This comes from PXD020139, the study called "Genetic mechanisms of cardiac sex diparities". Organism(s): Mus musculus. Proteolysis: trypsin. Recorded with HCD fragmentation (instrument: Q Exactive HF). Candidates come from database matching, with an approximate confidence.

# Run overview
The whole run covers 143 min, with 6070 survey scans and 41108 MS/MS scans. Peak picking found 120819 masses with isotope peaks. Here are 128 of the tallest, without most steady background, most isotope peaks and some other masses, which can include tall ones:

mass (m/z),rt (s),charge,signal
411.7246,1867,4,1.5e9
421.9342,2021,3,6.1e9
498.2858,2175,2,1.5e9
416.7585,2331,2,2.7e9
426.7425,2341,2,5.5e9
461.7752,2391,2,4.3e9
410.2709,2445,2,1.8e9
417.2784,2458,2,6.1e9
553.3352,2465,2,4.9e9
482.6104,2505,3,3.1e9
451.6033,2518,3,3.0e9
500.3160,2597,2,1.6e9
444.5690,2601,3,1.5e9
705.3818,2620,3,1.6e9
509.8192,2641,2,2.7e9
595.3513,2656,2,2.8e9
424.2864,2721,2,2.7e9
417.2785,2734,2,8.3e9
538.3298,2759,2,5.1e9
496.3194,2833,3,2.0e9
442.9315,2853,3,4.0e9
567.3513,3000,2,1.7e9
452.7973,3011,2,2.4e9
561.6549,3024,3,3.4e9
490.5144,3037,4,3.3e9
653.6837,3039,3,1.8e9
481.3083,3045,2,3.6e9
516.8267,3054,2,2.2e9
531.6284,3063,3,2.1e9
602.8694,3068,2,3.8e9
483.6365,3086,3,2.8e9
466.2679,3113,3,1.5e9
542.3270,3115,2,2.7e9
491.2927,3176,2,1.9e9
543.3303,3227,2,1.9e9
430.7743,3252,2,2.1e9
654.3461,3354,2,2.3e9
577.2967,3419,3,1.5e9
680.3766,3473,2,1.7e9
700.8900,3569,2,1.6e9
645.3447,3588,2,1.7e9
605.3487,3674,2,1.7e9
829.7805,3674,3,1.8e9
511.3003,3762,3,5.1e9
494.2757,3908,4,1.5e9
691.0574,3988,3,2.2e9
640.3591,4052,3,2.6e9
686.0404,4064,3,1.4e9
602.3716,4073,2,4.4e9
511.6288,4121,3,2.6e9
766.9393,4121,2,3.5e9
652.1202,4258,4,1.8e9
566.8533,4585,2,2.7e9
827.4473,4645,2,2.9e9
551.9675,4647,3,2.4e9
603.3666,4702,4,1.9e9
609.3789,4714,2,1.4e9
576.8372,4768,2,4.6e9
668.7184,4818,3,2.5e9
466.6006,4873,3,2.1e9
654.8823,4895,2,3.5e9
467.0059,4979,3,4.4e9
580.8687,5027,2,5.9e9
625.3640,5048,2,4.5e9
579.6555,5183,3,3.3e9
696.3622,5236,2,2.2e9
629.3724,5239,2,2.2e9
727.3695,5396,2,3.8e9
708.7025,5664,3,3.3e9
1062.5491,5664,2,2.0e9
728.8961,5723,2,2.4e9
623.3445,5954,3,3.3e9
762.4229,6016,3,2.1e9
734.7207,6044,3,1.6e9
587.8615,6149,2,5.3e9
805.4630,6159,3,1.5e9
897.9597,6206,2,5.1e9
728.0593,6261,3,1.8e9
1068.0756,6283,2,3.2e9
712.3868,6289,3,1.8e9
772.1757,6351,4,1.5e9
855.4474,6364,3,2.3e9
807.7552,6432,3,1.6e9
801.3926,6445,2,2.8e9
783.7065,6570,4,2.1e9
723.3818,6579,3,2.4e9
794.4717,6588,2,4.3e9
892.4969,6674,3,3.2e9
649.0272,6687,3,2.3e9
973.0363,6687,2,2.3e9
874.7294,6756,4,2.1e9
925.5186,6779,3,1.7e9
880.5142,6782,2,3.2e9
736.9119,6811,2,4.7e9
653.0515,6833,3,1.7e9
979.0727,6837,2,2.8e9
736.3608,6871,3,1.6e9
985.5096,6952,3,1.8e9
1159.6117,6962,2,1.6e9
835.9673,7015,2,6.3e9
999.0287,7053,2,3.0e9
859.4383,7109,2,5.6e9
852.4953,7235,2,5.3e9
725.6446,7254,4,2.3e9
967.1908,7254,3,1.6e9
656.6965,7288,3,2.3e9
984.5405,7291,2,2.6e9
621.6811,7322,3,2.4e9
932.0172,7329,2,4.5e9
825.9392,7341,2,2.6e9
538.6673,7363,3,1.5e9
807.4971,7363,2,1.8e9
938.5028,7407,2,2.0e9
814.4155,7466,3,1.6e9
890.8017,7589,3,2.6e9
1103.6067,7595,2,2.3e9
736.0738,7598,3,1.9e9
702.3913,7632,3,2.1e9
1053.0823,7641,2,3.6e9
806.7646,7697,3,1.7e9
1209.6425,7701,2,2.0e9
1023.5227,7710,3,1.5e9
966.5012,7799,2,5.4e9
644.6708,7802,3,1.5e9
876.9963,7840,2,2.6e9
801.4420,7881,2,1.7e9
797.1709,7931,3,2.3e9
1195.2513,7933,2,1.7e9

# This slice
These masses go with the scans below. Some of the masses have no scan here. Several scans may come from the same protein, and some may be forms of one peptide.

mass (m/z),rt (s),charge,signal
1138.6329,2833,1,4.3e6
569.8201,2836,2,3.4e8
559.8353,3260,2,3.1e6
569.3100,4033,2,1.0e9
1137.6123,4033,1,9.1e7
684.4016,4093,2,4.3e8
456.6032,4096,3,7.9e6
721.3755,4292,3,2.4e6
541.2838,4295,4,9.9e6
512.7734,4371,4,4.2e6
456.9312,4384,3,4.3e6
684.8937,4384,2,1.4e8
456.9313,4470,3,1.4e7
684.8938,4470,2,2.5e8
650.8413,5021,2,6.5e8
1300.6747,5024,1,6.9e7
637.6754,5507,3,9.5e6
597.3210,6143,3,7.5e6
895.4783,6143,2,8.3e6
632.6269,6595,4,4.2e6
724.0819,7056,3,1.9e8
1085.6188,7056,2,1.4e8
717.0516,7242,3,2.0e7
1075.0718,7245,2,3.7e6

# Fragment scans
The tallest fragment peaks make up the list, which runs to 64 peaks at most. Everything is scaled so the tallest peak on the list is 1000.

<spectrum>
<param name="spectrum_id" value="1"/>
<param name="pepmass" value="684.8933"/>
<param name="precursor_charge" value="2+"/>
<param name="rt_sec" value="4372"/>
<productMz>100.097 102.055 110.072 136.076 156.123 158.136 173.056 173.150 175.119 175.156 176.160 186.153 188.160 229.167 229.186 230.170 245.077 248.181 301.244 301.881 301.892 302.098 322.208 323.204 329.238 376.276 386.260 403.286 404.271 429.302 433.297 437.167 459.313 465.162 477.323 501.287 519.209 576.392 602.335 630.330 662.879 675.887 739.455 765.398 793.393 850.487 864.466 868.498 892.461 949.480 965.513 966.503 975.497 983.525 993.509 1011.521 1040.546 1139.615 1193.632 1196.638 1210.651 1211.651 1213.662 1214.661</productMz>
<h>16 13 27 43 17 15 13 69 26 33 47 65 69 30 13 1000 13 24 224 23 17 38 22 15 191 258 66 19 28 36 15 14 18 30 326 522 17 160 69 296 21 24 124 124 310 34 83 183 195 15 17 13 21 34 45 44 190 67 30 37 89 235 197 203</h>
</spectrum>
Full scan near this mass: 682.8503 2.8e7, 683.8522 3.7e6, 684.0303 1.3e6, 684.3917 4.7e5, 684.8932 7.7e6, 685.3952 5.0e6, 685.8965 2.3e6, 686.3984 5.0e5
Annotation:
376.276  y1 +K[TMT6plex]
477.323  y2 +T
576.392  y3 +V
739.455  y4 +Y
868.498  y5 +E
983.525  y6 +N[Deamidated]
1040.546  y7 +G
329.238  b1 +[TMT6plex]-V
386.260  b2 +G
501.287  b3 +N[Deamidated]
630.330  b4 +E
793.393  b5 +Y
892.461  b6 +V
993.509  b7 +T
459.313  y2-18
850.487  y5-18
965.513  y6-18
966.503  y6-17
975.497  b7-18
301.244  a1
602.335  a4
765.398  a5
864.466  a6
675.887  parent-18^2
173.056  int. GN[Deamidated]
245.077  int. N[Deamidated]E
302.098  int. GN[Deamidated]E
465.162  int. GN[Deamidated]EY
102.055  imm. E
136.076  imm. Y
230.170  intact tag
Interpretation: [TMT6plex]-VGN[Deamidated]EYVTK[TMT6plex], 99%

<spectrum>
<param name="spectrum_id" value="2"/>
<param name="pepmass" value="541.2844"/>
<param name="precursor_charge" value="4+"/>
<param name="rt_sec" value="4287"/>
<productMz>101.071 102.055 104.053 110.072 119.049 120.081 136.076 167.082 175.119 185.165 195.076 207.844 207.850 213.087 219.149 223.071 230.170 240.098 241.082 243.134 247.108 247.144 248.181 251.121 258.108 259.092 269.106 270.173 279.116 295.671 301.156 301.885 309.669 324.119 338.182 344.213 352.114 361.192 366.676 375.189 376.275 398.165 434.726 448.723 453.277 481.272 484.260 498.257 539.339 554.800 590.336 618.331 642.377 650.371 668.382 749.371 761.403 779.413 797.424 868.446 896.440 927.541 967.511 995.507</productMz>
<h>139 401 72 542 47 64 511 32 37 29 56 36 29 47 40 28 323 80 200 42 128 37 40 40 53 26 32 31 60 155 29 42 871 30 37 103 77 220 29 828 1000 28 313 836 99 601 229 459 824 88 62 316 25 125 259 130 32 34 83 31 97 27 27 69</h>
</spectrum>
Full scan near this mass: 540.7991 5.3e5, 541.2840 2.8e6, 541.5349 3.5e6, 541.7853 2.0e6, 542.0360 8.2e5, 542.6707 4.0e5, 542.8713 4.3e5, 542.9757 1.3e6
Annotation:
376.275  y1 +K[TMT6plex]
539.339  y2 +Y
270.173  y2^2
668.382  y3 +E
797.424  y4 +E
344.213  b1 +[TMT6plex]-N
481.272  b2 +H
618.331  b3 +H
309.669  b3^2
749.371  b4 +M
375.189  b4^2
896.440  b5 +F
448.723  b5^2
995.507  b6 +V
498.257  b6^2
554.800  b7^2 +L
650.371  y3-18
779.413  y4-18
301.156  b3-17^2
366.676  b4-17^2
453.277  a2
590.336  a3
868.446  a5
967.511  a6
219.149  int. FV-28
240.098  int. EQ-18
241.082  int. EE-18
243.134  int. LE
247.144  int. FV
251.121  int. MF-28
258.108  int. EQ
259.092  int. EE
269.106  int. HM
279.116  int. MF
101.071  imm. Q
102.055  imm. E
104.053  imm. M
110.072  imm. H
120.081  imm. F
136.076  imm. Y
230.170  intact tag
Interpretation: [TMT6plex]-NHHMFVLEQEEYK[TMT6plex], 99%

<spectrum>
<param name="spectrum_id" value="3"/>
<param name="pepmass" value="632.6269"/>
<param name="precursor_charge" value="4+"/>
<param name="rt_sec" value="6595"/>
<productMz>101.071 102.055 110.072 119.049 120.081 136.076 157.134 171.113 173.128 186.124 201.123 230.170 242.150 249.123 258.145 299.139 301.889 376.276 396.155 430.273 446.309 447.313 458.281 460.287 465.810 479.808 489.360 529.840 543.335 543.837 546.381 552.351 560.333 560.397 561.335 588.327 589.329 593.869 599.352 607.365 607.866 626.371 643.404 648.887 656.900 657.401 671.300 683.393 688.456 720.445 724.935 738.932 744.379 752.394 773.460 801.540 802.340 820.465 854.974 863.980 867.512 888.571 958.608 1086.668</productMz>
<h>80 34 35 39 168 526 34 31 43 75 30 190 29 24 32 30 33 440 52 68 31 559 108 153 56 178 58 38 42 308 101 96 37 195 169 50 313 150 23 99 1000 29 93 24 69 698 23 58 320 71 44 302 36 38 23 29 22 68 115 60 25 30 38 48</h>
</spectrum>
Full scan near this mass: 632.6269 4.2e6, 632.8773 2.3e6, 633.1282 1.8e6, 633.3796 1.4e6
Annotation:
376.276  y1 +K[TMT6plex]
447.313  y2 +A
560.397  y3 +L
688.456  y5 +GA
801.540  y6 +I
888.571  y7 +S
430.273  b4^2
958.608  b5 +V
479.808  b5^2
1086.668  b6 +Q
543.837  b6^2
607.866  b7^2 +Q
657.401  b8^2 +V
738.932  b9^2 +Y
820.465  b10^2 +Y
863.980  b11^2 +S
599.352  b7-17^2
648.887  b8-17^2
854.974  b11-18^2
171.113  int. IG
173.128  int. SI-28
201.123  int. SI
242.150  int. IGA
258.145  int. SIG
101.071  imm. Q
136.076  imm. Y
230.170  intact tag
Interpretation: [TMT6plex]-K[TMT6plex]GQSVQQVYYSIGALAK[TMT6plex], 99%

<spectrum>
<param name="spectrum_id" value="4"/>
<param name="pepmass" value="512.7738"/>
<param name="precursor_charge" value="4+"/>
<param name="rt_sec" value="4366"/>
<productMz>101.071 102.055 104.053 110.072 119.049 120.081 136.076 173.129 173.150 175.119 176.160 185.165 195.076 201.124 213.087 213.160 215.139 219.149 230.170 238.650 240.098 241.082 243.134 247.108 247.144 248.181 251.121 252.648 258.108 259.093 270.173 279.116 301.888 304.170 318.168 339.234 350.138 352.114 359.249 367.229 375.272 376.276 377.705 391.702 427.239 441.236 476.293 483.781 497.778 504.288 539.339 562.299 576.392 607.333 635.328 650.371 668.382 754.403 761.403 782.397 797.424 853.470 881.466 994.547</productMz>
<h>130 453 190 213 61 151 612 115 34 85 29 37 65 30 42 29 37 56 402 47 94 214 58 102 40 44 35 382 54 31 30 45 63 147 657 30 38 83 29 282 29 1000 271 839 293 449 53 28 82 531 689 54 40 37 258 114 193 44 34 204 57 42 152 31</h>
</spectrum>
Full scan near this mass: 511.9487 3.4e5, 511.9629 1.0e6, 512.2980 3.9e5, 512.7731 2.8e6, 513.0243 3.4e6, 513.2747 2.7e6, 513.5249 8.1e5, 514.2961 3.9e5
Compared with scan 2, the neutral mass is about 114.04 Da lighter. Shared peaks include that scan's y1, y2, y2^2, y3 and y4. Moved by the same mass, divided by the ion's charge: that scan's b2 to 367.229 (b1 here), b3 to 504.288 (b2 here), b3^2 to 252.648 (b2^2 here), b4 to 635.328 (b3 here), b4^2 to 318.168 (b3^2 here).
Annotation:
376.276  y1 +K[TMT6plex]
539.339  y2 +Y
270.173  y2^2
668.382  y3 +E
797.424  y4 +E
367.229  b1 +[TMT6plex]-H
504.288  b2 +H
252.648  b2^2
635.328  b3 +M
318.168  b3^2
782.397  b4 +F
391.702  b4^2
881.466  b5 +V
441.236  b5^2
994.547  b6 +L
497.778  b6^2
562.299  b7^2 +E
359.249  y1-17
650.371  y3-18
339.234  a1
476.293  a2
607.333  a3
754.403  a4
853.470  a5
185.165  int. VL-28
213.160  int. VL
215.139  int. LE-28
219.149  int. FV-28
240.098  int. EQ-18
241.082  int. EE-18
243.134  int. LE
247.144  int. FV
251.121  int. MF-28
258.108  int. EQ
259.093  int. EE
279.116  int. MF
101.071  imm. Q
102.055  imm. E
104.053  imm. M
110.072  imm. H
120.081  imm. F
136.076  imm. Y
230.170  intact tag
Interpretation: [TMT6plex]-HHMFVLEQEEYK[TMT6plex], 99%

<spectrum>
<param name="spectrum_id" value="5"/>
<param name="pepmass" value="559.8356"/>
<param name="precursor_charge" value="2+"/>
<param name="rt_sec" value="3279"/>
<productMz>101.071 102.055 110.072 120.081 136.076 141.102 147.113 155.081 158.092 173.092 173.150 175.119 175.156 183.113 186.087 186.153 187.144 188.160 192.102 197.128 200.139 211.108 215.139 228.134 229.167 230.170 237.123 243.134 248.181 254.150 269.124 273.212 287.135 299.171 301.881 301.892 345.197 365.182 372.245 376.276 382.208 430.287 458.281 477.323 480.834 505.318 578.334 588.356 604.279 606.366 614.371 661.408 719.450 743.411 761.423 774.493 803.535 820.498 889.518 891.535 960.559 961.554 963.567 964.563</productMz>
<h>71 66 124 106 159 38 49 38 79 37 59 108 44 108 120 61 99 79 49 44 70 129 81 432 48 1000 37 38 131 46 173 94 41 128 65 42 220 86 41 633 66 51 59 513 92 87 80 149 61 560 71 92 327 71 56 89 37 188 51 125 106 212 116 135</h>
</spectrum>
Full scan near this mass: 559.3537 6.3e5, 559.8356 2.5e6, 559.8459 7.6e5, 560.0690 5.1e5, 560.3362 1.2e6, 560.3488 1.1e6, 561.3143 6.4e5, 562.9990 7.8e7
Annotation:
376.276  y1 +K[TMT6plex]
477.323  y2 +T
606.366  y3 +E
719.450  y4 +L
820.498  y5 +T
891.535  y6 +A
228.134  b2 +IN
299.171  b3 +A
588.356  y3-18
211.108  b2-17
382.208  b4-18
200.139  a2
269.124  int. NAT-18
287.135  int. NAT
102.055  imm. E
230.170  intact tag
Interpretation: INATLETK[TMT6plex], 99%

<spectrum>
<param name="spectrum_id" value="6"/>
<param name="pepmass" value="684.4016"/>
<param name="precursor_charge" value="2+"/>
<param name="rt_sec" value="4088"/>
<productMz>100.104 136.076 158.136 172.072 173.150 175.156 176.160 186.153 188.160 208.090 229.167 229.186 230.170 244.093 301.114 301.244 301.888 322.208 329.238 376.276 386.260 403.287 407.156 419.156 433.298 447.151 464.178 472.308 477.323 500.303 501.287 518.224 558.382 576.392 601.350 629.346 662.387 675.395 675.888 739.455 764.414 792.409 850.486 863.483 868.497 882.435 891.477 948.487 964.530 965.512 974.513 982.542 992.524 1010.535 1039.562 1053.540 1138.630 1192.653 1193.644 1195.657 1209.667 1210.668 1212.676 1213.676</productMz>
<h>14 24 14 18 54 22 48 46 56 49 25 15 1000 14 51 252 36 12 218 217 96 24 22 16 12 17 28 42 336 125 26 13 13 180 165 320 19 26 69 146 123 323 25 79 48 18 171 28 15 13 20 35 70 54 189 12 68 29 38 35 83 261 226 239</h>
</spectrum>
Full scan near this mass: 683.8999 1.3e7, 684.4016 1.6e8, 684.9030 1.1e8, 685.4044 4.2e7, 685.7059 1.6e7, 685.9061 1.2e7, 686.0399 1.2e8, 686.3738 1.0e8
Compared with scan 1, this peptide measures about 0.98 Da lighter. Shared peaks include that scan's b1, b2, y1, y2, y3, y4 and y5. Moved by the same mass: scan 1's b3 to 500.303, b4 to 629.346, b5 to 792.409, b6 to 891.477, b7 to 992.524.
Annotation:
376.276  y1 +K[TMT6plex]
477.323  y2 +T
576.392  y3 +V
739.455  y4 +Y
868.497  y5 +E
982.542  y6 +N
1039.562  y7 +G
329.238  b1 +[TMT6plex]-V
386.260  b2 +G
500.303  b3 +N
629.346  b4 +E
792.409  b5 +Y
891.477  b6 +V
992.524  b7 +T
558.382  y3-18
850.486  y5-18
964.530  y6-18
965.512  y6-17
974.513  b7-18
301.244  a1
472.308  a3
601.350  a4
764.414  a5
863.483  a6
675.395  parent-18^2
675.888  parent-17^2
172.072  int. GN
244.093  int. NE
301.114  int. GNE
407.156  int. NEY
464.178  int. GNEY
136.076  imm. Y
230.170  intact tag
Interpretation: [TMT6plex]-VGNEYVTK[TMT6plex], 99%

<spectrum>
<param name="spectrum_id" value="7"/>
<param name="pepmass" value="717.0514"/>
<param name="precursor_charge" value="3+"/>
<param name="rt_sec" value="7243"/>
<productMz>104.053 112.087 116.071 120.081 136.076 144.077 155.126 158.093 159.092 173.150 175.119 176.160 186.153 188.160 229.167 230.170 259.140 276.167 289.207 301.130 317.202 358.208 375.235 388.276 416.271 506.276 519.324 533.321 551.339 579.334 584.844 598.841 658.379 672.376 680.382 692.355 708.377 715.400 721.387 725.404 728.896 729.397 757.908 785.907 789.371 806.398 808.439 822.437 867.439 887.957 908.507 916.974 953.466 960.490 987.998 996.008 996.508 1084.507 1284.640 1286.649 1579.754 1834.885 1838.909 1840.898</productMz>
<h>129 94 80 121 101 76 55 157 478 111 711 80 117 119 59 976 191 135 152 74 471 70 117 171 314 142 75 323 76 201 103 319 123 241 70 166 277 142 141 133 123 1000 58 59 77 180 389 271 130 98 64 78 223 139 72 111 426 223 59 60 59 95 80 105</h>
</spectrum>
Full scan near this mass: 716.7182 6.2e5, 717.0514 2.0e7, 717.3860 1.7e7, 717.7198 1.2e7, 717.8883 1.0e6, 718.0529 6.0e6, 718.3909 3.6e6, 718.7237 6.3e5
Annotation:
175.119  y1 +R
276.167  y2 +T
375.235  y3 +V
506.276  y4 +M
692.355  y5 +W
806.398  y6 +N
953.466  y7 +F
1084.507  y8 +M
721.387  y9^2 +K[TMT6plex]
785.907  y10^2 +E
867.439  y11^2 +Y
916.974  y12^2 +V
317.202  b1 +[TMT6plex]-S
416.271  b2 +V
579.334  b3 +Y
708.377  b4 +E
533.321  b5^2 +K[TMT6plex]
598.841  b6^2 +M
672.376  b7^2 +F
729.397  b8^2 +N
822.437  b9^2 +W
887.957  b10^2 +M
158.093  y1-17
259.140  y2-17
358.208  y3-17
789.371  y6-17
289.207  a1
388.276  a2
551.339  a3
680.382  a4
301.130  int. NW
104.053  imm. M
112.087  imm. R-17
120.081  imm. F
136.076  imm. Y
159.092  imm. W
230.170  intact tag
Interpretation: [TMT6plex]-SVYEK[TMT6plex]MFNWMVTR, 99%

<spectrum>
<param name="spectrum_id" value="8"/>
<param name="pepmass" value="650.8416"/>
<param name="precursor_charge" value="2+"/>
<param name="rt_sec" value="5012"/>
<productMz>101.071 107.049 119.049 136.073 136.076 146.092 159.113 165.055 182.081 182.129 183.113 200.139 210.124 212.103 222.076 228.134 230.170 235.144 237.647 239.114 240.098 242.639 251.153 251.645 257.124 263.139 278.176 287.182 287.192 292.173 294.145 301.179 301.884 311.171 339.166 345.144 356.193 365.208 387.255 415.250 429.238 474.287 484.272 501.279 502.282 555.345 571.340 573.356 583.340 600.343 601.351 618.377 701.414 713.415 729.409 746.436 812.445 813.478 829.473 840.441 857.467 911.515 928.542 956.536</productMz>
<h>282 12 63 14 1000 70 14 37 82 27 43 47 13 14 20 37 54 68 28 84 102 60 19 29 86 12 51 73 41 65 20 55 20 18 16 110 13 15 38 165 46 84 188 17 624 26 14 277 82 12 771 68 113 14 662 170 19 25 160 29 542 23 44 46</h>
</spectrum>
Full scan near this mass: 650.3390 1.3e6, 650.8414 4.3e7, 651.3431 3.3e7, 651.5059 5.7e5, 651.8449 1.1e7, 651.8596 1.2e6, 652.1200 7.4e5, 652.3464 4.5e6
Annotation:
182.081  y1 +Y
345.144  y2 +Y
287.192  b1 +[TMT6plex]-G
415.250  b2 +Q
502.282  b3 +S
601.351  b4 +V
729.409  b5 +Q
857.467  b6 +Q
956.536  b7 +V
484.272  b3-18
583.340  b4-18
840.441  b6-17
387.255  a2
474.287  a3
573.356  a4
701.414  a5
829.473  a6
928.542  a7
200.139  int. VQ-28
228.134  int. VQ
235.144  int. VY-28
257.124  int. QQ
263.139  int. VY
356.193  int. VQQ
101.071  imm. Q
136.076  imm. Y
230.170  intact tag
Interpretation: [TMT6plex]-GQSVQQVYY, 99%

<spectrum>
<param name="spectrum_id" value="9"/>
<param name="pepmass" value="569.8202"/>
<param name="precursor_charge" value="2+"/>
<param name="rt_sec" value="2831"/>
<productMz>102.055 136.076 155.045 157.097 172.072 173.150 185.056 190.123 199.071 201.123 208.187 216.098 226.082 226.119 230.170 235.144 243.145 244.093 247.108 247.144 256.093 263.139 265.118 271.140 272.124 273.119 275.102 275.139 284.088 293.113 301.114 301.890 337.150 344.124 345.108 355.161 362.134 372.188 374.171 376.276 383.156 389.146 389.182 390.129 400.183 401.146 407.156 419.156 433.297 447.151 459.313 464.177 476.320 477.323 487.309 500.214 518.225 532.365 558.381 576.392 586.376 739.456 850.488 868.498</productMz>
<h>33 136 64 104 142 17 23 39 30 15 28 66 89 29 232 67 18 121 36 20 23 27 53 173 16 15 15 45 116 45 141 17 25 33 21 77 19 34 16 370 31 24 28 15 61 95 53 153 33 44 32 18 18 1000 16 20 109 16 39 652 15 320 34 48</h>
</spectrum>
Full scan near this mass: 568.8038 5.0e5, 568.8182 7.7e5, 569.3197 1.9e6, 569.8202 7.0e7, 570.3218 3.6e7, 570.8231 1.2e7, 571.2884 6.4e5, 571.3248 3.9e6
Relative to scan 6, the neutral mass is about 229.16 Da lighter. Shared peaks include that scan's y1, y2, y3, y4 and y5. Shifted by that mass: scan 6's b2 to 157.097, b3 to 271.140, b4 to 400.183.
Annotation:
376.276  y1 +K[TMT6plex]
477.323  y2 +T
576.392  y3 +V
739.456  y4 +Y
868.498  y5 +E
157.097  b2 +VG
271.140  b3 +N
400.183  b4 +E
459.313  y2-18
558.381  y3-18
850.488  y5-18
383.156  b4-17
243.145  a3
372.188  a4
172.072  int. GN
201.123  int. VT
216.098  int. NE-28
226.082  int. NE-18
235.144  int. YV-28
244.093  int. NE
263.139  int. YV
265.118  int. EY-28
275.102  int. EY-18
293.113  int. EY
301.114  int. GNE
389.146  int. NEY-18
407.156  int. NEY
464.177  int. GNEY
102.055  imm. E
136.076  imm. Y
230.170  intact tag
Interpretation: VGNEYVTK[TMT6plex], 99%

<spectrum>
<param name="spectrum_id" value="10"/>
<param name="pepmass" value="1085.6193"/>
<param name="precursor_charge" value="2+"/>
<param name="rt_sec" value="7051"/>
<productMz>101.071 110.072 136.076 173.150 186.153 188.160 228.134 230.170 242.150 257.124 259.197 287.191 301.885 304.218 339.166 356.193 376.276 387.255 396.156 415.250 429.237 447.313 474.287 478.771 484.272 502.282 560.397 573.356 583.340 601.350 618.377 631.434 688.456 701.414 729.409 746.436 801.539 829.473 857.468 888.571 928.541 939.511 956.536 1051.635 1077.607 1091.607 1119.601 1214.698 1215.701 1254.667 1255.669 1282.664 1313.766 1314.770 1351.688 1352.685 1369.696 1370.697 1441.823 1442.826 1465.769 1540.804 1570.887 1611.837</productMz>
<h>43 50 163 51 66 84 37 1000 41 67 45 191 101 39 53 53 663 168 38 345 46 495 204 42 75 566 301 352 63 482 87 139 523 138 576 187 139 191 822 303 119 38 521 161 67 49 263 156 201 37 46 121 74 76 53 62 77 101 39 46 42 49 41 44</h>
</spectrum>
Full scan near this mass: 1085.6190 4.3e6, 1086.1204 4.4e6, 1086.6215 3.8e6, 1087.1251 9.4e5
Against scan 3, the neutral mass is about 357.25 Da lighter. Shared peaks include that scan's y1, y2, y3, y5, y6 and y7. Moved by the same mass: scan 3's b5 to 601.350 (b4 here), b6 to 729.409 (b5 here).
Annotation:
376.276  y1 +K[TMT6plex]
447.313  y2 +A
560.397  y3 +L
631.434  y4 +A
688.456  y5 +G
801.539  y6 +I
888.571  y7 +S
1051.635  y8 +Y
1214.698  y9 +Y
1313.766  y10 +V
1441.823  y11 +Q
287.191  b1 +[TMT6plex]-G
415.250  b2 +Q
502.282  b3 +S
601.350  b4 +V
729.409  b5 +Q
857.468  b6 +Q
956.536  b7 +V
1119.601  b8 +Y
1282.664  b9 +Y
1369.696  b10 +S
484.272  b3-18
583.340  b4-18
939.511  b7-17
1351.688  b10-18
259.197  a1
387.255  a2
474.287  a3
573.356  a4
701.414  a5
829.473  a6
928.541  a7
1091.607  a8
1254.667  a9
228.134  int. VQ
242.150  int. IGA
257.124  int. QQ
356.193  int. VQQ
101.071  imm. Q
136.076  imm. Y
230.170  intact tag
1215.701  y9 M+1
1255.669  a9 M+1
1314.770  y10 M+1
1352.685  b10-18 M+1
1370.697  b10 M+1
1442.826  y11 M+1
Interpretation: [TMT6plex]-GQSVQQVYYSIGALAK[TMT6plex], 99%

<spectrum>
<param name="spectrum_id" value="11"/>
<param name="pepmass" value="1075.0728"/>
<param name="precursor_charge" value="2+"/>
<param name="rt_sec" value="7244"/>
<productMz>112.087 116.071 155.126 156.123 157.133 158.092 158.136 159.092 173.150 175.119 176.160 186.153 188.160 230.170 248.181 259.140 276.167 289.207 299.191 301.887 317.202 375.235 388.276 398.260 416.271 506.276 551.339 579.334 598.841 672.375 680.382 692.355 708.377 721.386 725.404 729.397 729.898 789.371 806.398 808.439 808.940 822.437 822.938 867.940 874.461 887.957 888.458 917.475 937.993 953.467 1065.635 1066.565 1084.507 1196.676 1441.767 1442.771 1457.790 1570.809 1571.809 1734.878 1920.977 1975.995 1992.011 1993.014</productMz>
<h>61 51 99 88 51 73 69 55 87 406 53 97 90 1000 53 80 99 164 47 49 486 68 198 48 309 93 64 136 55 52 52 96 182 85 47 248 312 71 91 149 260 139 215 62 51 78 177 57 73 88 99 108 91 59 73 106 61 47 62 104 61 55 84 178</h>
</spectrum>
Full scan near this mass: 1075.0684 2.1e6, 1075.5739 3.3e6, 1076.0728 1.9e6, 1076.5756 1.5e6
The same neutral mass as scan 7, at another charge and at about the same time. The peaks in common include scan 7's y2, y3, y4, y5, y6, y7, y8 and y9^2.
Annotation:
175.119  y1 +R
276.167  y2 +T
375.235  y3 +V
506.276  y4 +M
692.355  y5 +W
806.398  y6 +N
953.467  y7 +F
1084.507  y8 +M
1441.767  y9 +K[TMT6plex]
721.386  y9^2
1570.809  y10 +E
317.202  b1 +[TMT6plex]-S
416.271  b2 +V
579.334  b3 +Y
708.377  b4 +E
1065.635  b5 +K[TMT6plex]
1196.676  b6 +M
598.841  b6^2
672.375  b7^2 +F
1457.790  b8 +N
729.397  b8^2
822.437  b9^2 +W
887.957  b10^2 +M
158.092  y1-17
259.140  y2-17
789.371  y6-17
398.260  b2-18
289.207  a1
388.276  a2
551.339  a3
680.382  a4
1066.565  parent-17^2
112.087  imm. R-17
159.092  imm. W
230.170  intact tag
729.898  b8^2 M+1
822.938  b9^2 M+1
1442.771  y9 M+1
1571.809  y10 M+1
Interpretation: [TMT6plex]-SVYEK[TMT6plex]MFNWMVTR, 99%

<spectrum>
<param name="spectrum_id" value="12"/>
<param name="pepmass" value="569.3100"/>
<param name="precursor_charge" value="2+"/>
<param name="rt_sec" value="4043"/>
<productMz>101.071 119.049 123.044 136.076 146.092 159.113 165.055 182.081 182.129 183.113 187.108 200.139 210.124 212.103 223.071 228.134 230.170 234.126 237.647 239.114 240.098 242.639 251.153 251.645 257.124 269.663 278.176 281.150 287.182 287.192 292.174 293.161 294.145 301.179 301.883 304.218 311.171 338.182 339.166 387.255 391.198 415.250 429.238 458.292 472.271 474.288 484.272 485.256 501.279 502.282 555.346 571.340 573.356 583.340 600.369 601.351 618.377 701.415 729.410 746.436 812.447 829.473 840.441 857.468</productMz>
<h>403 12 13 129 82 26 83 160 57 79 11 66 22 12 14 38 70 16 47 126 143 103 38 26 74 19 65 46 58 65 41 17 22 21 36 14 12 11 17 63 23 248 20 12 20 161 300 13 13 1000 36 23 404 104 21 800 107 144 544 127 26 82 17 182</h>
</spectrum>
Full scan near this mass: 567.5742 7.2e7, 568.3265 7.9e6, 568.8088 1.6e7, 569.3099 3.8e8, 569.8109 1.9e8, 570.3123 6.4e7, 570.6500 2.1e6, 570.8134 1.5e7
Compared with scan 8, this peptide measures about 163.06 Da lighter. Recurring here: scan 8's b1, b2, b3, b4, b5, b6 and y1.
Annotation:
182.081  y1 +Y
281.150  y2 +V
287.192  b1 +[TMT6plex]-G
415.250  b2 +Q
502.282  b3 +S
601.351  b4 +V
729.410  b5 +Q
857.468  b6 +Q
391.198  y3-18
484.272  b3-18
485.256  b3-17
583.340  b4-18
840.441  b6-17
387.255  a2
474.288  a3
573.356  a4
701.415  a5
829.473  a6
159.113  int. SV-28
187.108  int. SV
200.139  int. VQ-28
228.134  int. VQ
257.124  int. QQ
101.071  imm. Q
136.076  imm. Y
230.170  intact tag
Interpretation: [TMT6plex]-GQSVQQVY, 99%

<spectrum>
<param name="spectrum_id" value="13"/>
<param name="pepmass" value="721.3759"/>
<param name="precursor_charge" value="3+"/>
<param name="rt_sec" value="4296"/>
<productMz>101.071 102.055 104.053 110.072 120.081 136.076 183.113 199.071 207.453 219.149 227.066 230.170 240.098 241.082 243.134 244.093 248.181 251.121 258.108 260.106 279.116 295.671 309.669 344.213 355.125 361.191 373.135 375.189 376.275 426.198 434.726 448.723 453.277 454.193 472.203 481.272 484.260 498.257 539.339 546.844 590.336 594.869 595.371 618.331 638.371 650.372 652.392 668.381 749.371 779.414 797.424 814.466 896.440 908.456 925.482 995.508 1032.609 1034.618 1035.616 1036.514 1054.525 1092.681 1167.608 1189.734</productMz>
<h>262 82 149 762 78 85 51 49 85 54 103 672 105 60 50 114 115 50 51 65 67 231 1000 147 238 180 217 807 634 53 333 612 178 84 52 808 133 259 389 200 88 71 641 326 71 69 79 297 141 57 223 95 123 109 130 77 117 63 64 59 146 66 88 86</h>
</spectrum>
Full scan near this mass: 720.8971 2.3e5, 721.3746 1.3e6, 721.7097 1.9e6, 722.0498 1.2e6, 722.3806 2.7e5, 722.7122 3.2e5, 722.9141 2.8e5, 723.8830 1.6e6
The same neutral mass as scan 2, in a different charge state and at about the same time. The peaks in common include that scan's b5, b5^2, b6, b6^2, y1, y2, y3 and y4.
Annotation:
376.275  y1 +K[TMT6plex]
539.339  y2 +Y
668.381  y3 +E
797.424  y4 +E
925.482  y5 +Q
1054.525  y6 +E
1167.608  y7 +L
344.213  b1 +[TMT6plex]-N
481.272  b2 +H
618.331  b3 +H
309.669  b3^2
749.371  b4 +M
375.189  b4^2
896.440  b5 +F
448.723  b5^2
995.508  b6 +V
498.257  b6^2
650.372  y3-18
779.414  y4-18
908.456  y5-17
1036.514  y6-18
453.277  a2
590.336  a3
240.098  int. EQ-18
243.134  int. LE
251.121  int. MF-28
258.108  int. EQ
279.116  int. MF
101.071  imm. Q
102.055  imm. E
104.053  imm. M
110.072  imm. H
120.081  imm. F
136.076  imm. Y
230.170  intact tag
Interpretation: [TMT6plex]-NHHMFVLEQEEYK[TMT6plex], 99%

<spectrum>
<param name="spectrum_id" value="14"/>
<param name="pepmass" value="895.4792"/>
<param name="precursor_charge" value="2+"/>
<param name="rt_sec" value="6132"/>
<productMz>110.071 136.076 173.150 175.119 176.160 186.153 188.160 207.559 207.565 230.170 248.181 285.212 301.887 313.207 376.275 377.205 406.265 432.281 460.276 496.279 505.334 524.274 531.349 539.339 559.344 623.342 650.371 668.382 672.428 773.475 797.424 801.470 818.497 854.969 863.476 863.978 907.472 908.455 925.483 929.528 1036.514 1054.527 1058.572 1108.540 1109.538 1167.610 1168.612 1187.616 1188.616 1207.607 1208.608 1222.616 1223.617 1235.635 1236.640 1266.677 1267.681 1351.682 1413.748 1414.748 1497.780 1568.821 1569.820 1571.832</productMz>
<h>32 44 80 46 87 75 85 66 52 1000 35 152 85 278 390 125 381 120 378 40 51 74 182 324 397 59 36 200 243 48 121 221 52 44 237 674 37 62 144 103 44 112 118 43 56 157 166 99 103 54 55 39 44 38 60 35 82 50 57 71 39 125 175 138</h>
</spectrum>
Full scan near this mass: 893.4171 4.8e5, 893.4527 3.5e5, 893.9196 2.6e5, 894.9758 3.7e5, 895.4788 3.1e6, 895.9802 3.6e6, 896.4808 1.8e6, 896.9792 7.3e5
Compared with scan 4, this peptide measures about 258.12 Da lighter. Recurring here: scan 4's y1, y2, y3 and y4. Moved by the same mass: scan 4's b3 to 377.205 (b1 here), b4 to 524.274 (b2 here), b5 to 623.342 (b3 here).
Annotation:
376.275  y1 +K[TMT6plex]
539.339  y2 +Y
668.382  y3 +E
797.424  y4 +E
925.483  y5 +Q
1054.527  y6 +E
1167.610  y7 +L
1266.677  y8 +V
1413.748  y9 +F
377.205  b1 +[TMT6plex]-M[Oxidation]
524.274  b2 +F
623.342  b3 +V
650.371  y3-18
907.472  y5-18
908.455  y5-17
1036.514  y6-18
460.276  b2-64
559.344  b3-64
672.428  b4-64
801.470  b5-64
929.528  b6-64
1058.572  b7-64
1187.616  b8-64
496.279  a2
863.476  parent-64^2
136.076  imm. Y
230.170  intact tag
1168.612  y7 M+1
1188.616  b8-64 M+1
1414.748  y9 M+1
Interpretation: [TMT6plex]-M[Oxidation]FVLEQEEYK[TMT6plex], 99%

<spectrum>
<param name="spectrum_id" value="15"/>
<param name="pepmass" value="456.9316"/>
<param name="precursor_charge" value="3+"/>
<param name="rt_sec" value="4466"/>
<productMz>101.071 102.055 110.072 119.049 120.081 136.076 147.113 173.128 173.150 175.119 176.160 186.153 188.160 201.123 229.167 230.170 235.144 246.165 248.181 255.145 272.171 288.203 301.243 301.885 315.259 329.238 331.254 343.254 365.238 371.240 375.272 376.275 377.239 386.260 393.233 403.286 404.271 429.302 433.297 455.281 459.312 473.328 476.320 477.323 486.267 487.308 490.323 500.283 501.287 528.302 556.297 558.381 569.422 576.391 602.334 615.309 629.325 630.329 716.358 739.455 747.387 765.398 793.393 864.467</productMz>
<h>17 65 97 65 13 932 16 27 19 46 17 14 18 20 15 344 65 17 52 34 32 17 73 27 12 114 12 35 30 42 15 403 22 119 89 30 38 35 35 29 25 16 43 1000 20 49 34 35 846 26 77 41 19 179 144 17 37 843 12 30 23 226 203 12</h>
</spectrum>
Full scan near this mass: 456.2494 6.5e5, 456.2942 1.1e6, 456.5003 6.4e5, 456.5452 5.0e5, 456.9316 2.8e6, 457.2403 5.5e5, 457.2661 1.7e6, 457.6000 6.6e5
Same neutral mass as scan 1, in a different charge state, but 2 min later. Shared peaks include scan 1's b2, b3, b4, b5, y1, y2, y3 and y4.
Annotation:
376.275  y1 +K[TMT6plex]
477.323  y2 +T
576.391  y3 +V
739.455  y4 +Y
329.238  b1 +[TMT6plex]-V
386.260  b2 +G
501.287  b3 +N[Deamidated]
630.329  b4 +E
793.393  b5 +Y
459.312  y2-18
558.381  y3-18
301.243  a1
602.334  a4
765.398  a5
173.128  int. VT-28
201.123  int. VT
102.055  imm. E
136.076  imm. Y
230.170  intact tag
Interpretation: [TMT6plex]-VGN[Deamidated]EYVTK[TMT6plex], 99%

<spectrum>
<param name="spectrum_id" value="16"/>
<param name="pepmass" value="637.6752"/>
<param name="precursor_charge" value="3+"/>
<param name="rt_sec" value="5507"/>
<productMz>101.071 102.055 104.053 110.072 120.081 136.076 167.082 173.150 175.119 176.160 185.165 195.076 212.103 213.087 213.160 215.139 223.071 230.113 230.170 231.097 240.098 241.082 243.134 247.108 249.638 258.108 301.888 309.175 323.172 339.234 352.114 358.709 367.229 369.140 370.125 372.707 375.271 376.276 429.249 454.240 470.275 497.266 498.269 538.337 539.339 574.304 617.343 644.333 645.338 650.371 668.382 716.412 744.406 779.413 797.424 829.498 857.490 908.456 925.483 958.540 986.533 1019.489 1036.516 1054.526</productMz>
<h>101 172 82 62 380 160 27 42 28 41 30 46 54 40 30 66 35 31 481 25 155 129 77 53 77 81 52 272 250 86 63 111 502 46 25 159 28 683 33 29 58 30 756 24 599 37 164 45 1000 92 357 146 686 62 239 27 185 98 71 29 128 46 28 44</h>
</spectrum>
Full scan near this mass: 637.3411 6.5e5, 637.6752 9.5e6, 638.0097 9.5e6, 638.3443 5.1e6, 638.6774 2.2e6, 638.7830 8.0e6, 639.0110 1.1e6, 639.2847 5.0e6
Against scan 4, the neutral mass is about 137.06 Da lighter. Recurring here: scan 4's b1, y1, y2, y3 and y4. Moved by the same mass, divided by the ion's charge: scan 4's b3 to 498.269 (b2 here), b3^2 to 249.638 (b2^2 here), b4 to 645.338 (b3 here), b4^2 to 323.172 (b3^2 here), b5 to 744.406 (b4 here).
Annotation:
376.276  y1 +K[TMT6plex]
539.339  y2 +Y
668.382  y3 +E
797.424  y4 +E
925.483  y5 +Q
1054.526  y6 +E
367.229  b1 +[TMT6plex]-H
498.269  b2 +M
249.638  b2^2
645.338  b3 +F
323.172  b3^2
744.406  b4 +V
372.707  b4^2
857.490  b5 +L
429.249  b5^2
986.533  b6 +E
650.371  y3-18
779.413  y4-18
908.456  y5-17
454.240  y5-18^2
1036.516  y6-18
339.234  a1
470.275  a2
617.343  a3
716.412  a4
829.498  a5
958.540  a6
185.165  int. VL-28
213.160  int. VL
215.139  int. LE-28
230.113  int. EQ-28
240.098  int. EQ-18
243.134  int. LE
258.108  int. EQ
101.071  imm. Q
102.055  imm. E
104.053  imm. M
110.072  imm. H
120.081  imm. F
136.076  imm. Y
230.170  intact tag
Interpretation: [TMT6plex]-HMFVLEQEEYK[TMT6plex], 99%

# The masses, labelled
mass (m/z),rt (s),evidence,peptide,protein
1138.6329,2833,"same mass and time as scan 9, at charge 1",VGNEYVTK[TMT6plex],Myh6 (or a close relative)
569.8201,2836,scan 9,VGNEYVTK[TMT6plex],Myh6 (or a close relative)
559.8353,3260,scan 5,INATLETK[TMT6plex],Myh6 (or a close relative)
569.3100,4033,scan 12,[TMT6plex]-GQSVQQVY,Myh6
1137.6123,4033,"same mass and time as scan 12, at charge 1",[TMT6plex]-GQSVQQVY,Myh6
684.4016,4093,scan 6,[TMT6plex]-VGNEYVTK[TMT6plex],Myh6 (or a close relative)
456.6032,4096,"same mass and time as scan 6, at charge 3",[TMT6plex]-VGNEYVTK[TMT6plex],Myh6 (or a close relative)
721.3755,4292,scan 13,[TMT6plex]-NHHMFVLEQEEYK[TMT6plex],Myh6 (or a close relative)
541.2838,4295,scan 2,[TMT6plex]-NHHMFVLEQEEYK[TMT6plex],Myh6 (or a close relative)
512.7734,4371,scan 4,[TMT6plex]-HHMFVLEQEEYK[TMT6plex],Myh6 (or a close relative)
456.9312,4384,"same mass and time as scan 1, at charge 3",[TMT6plex]-VGN[Deamidated]EYVTK[TMT6plex],Myh6 (or a close relative)
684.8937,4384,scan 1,[TMT6plex]-VGN[Deamidated]EYVTK[TMT6plex],Myh6 (or a close relative)
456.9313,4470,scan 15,[TMT6plex]-VGN[Deamidated]EYVTK[TMT6plex],Myh6 (or a close relative)
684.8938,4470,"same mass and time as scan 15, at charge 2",[TMT6plex]-VGN[Deamidated]EYVTK[TMT6plex],Myh6 (or a close relative)
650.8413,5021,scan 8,[TMT6plex]-GQSVQQVYY,Myh6
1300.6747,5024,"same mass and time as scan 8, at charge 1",[TMT6plex]-GQSVQQVYY,Myh6
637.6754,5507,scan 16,[TMT6plex]-HMFVLEQEEYK[TMT6plex],Myh6 (or a close relative)
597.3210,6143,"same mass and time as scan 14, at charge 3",[TMT6plex]-M[Oxidation]FVLEQEEYK[TMT6plex],Myh6 (or a close relative)
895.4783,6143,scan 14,[TMT6plex]-M[Oxidation]FVLEQEEYK[TMT6plex],Myh6 (or a close relative)
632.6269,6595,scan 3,[TMT6plex]-K[TMT6plex]GQSVQQVYYSIGALAK[TMT6plex],Myh6
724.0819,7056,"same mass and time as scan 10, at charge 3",[TMT6plex]-GQSVQQVYYSIGALAK[TMT6plex],Myh6
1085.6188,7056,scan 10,[TMT6plex]-GQSVQQVYYSIGALAK[TMT6plex],Myh6
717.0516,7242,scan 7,[TMT6plex]-SVYEK[TMT6plex]MFNWMVTR,Myh6 (or a close relative)
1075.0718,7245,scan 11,[TMT6plex]-SVYEK[TMT6plex]MFNWMVTR,Myh6 (or a close relative)

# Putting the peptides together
- Scans 1, 2, 3, 4, 5, 6, 7, 8, 9, 10, 11, 12, 13, 14, 15 and 16: 11 peptides of Myosin-6 (Myh6, Q02566). These scans cover residues 407-451 and 491-503 of its 1938 residues. 7 of the peptides could also come from a close relative.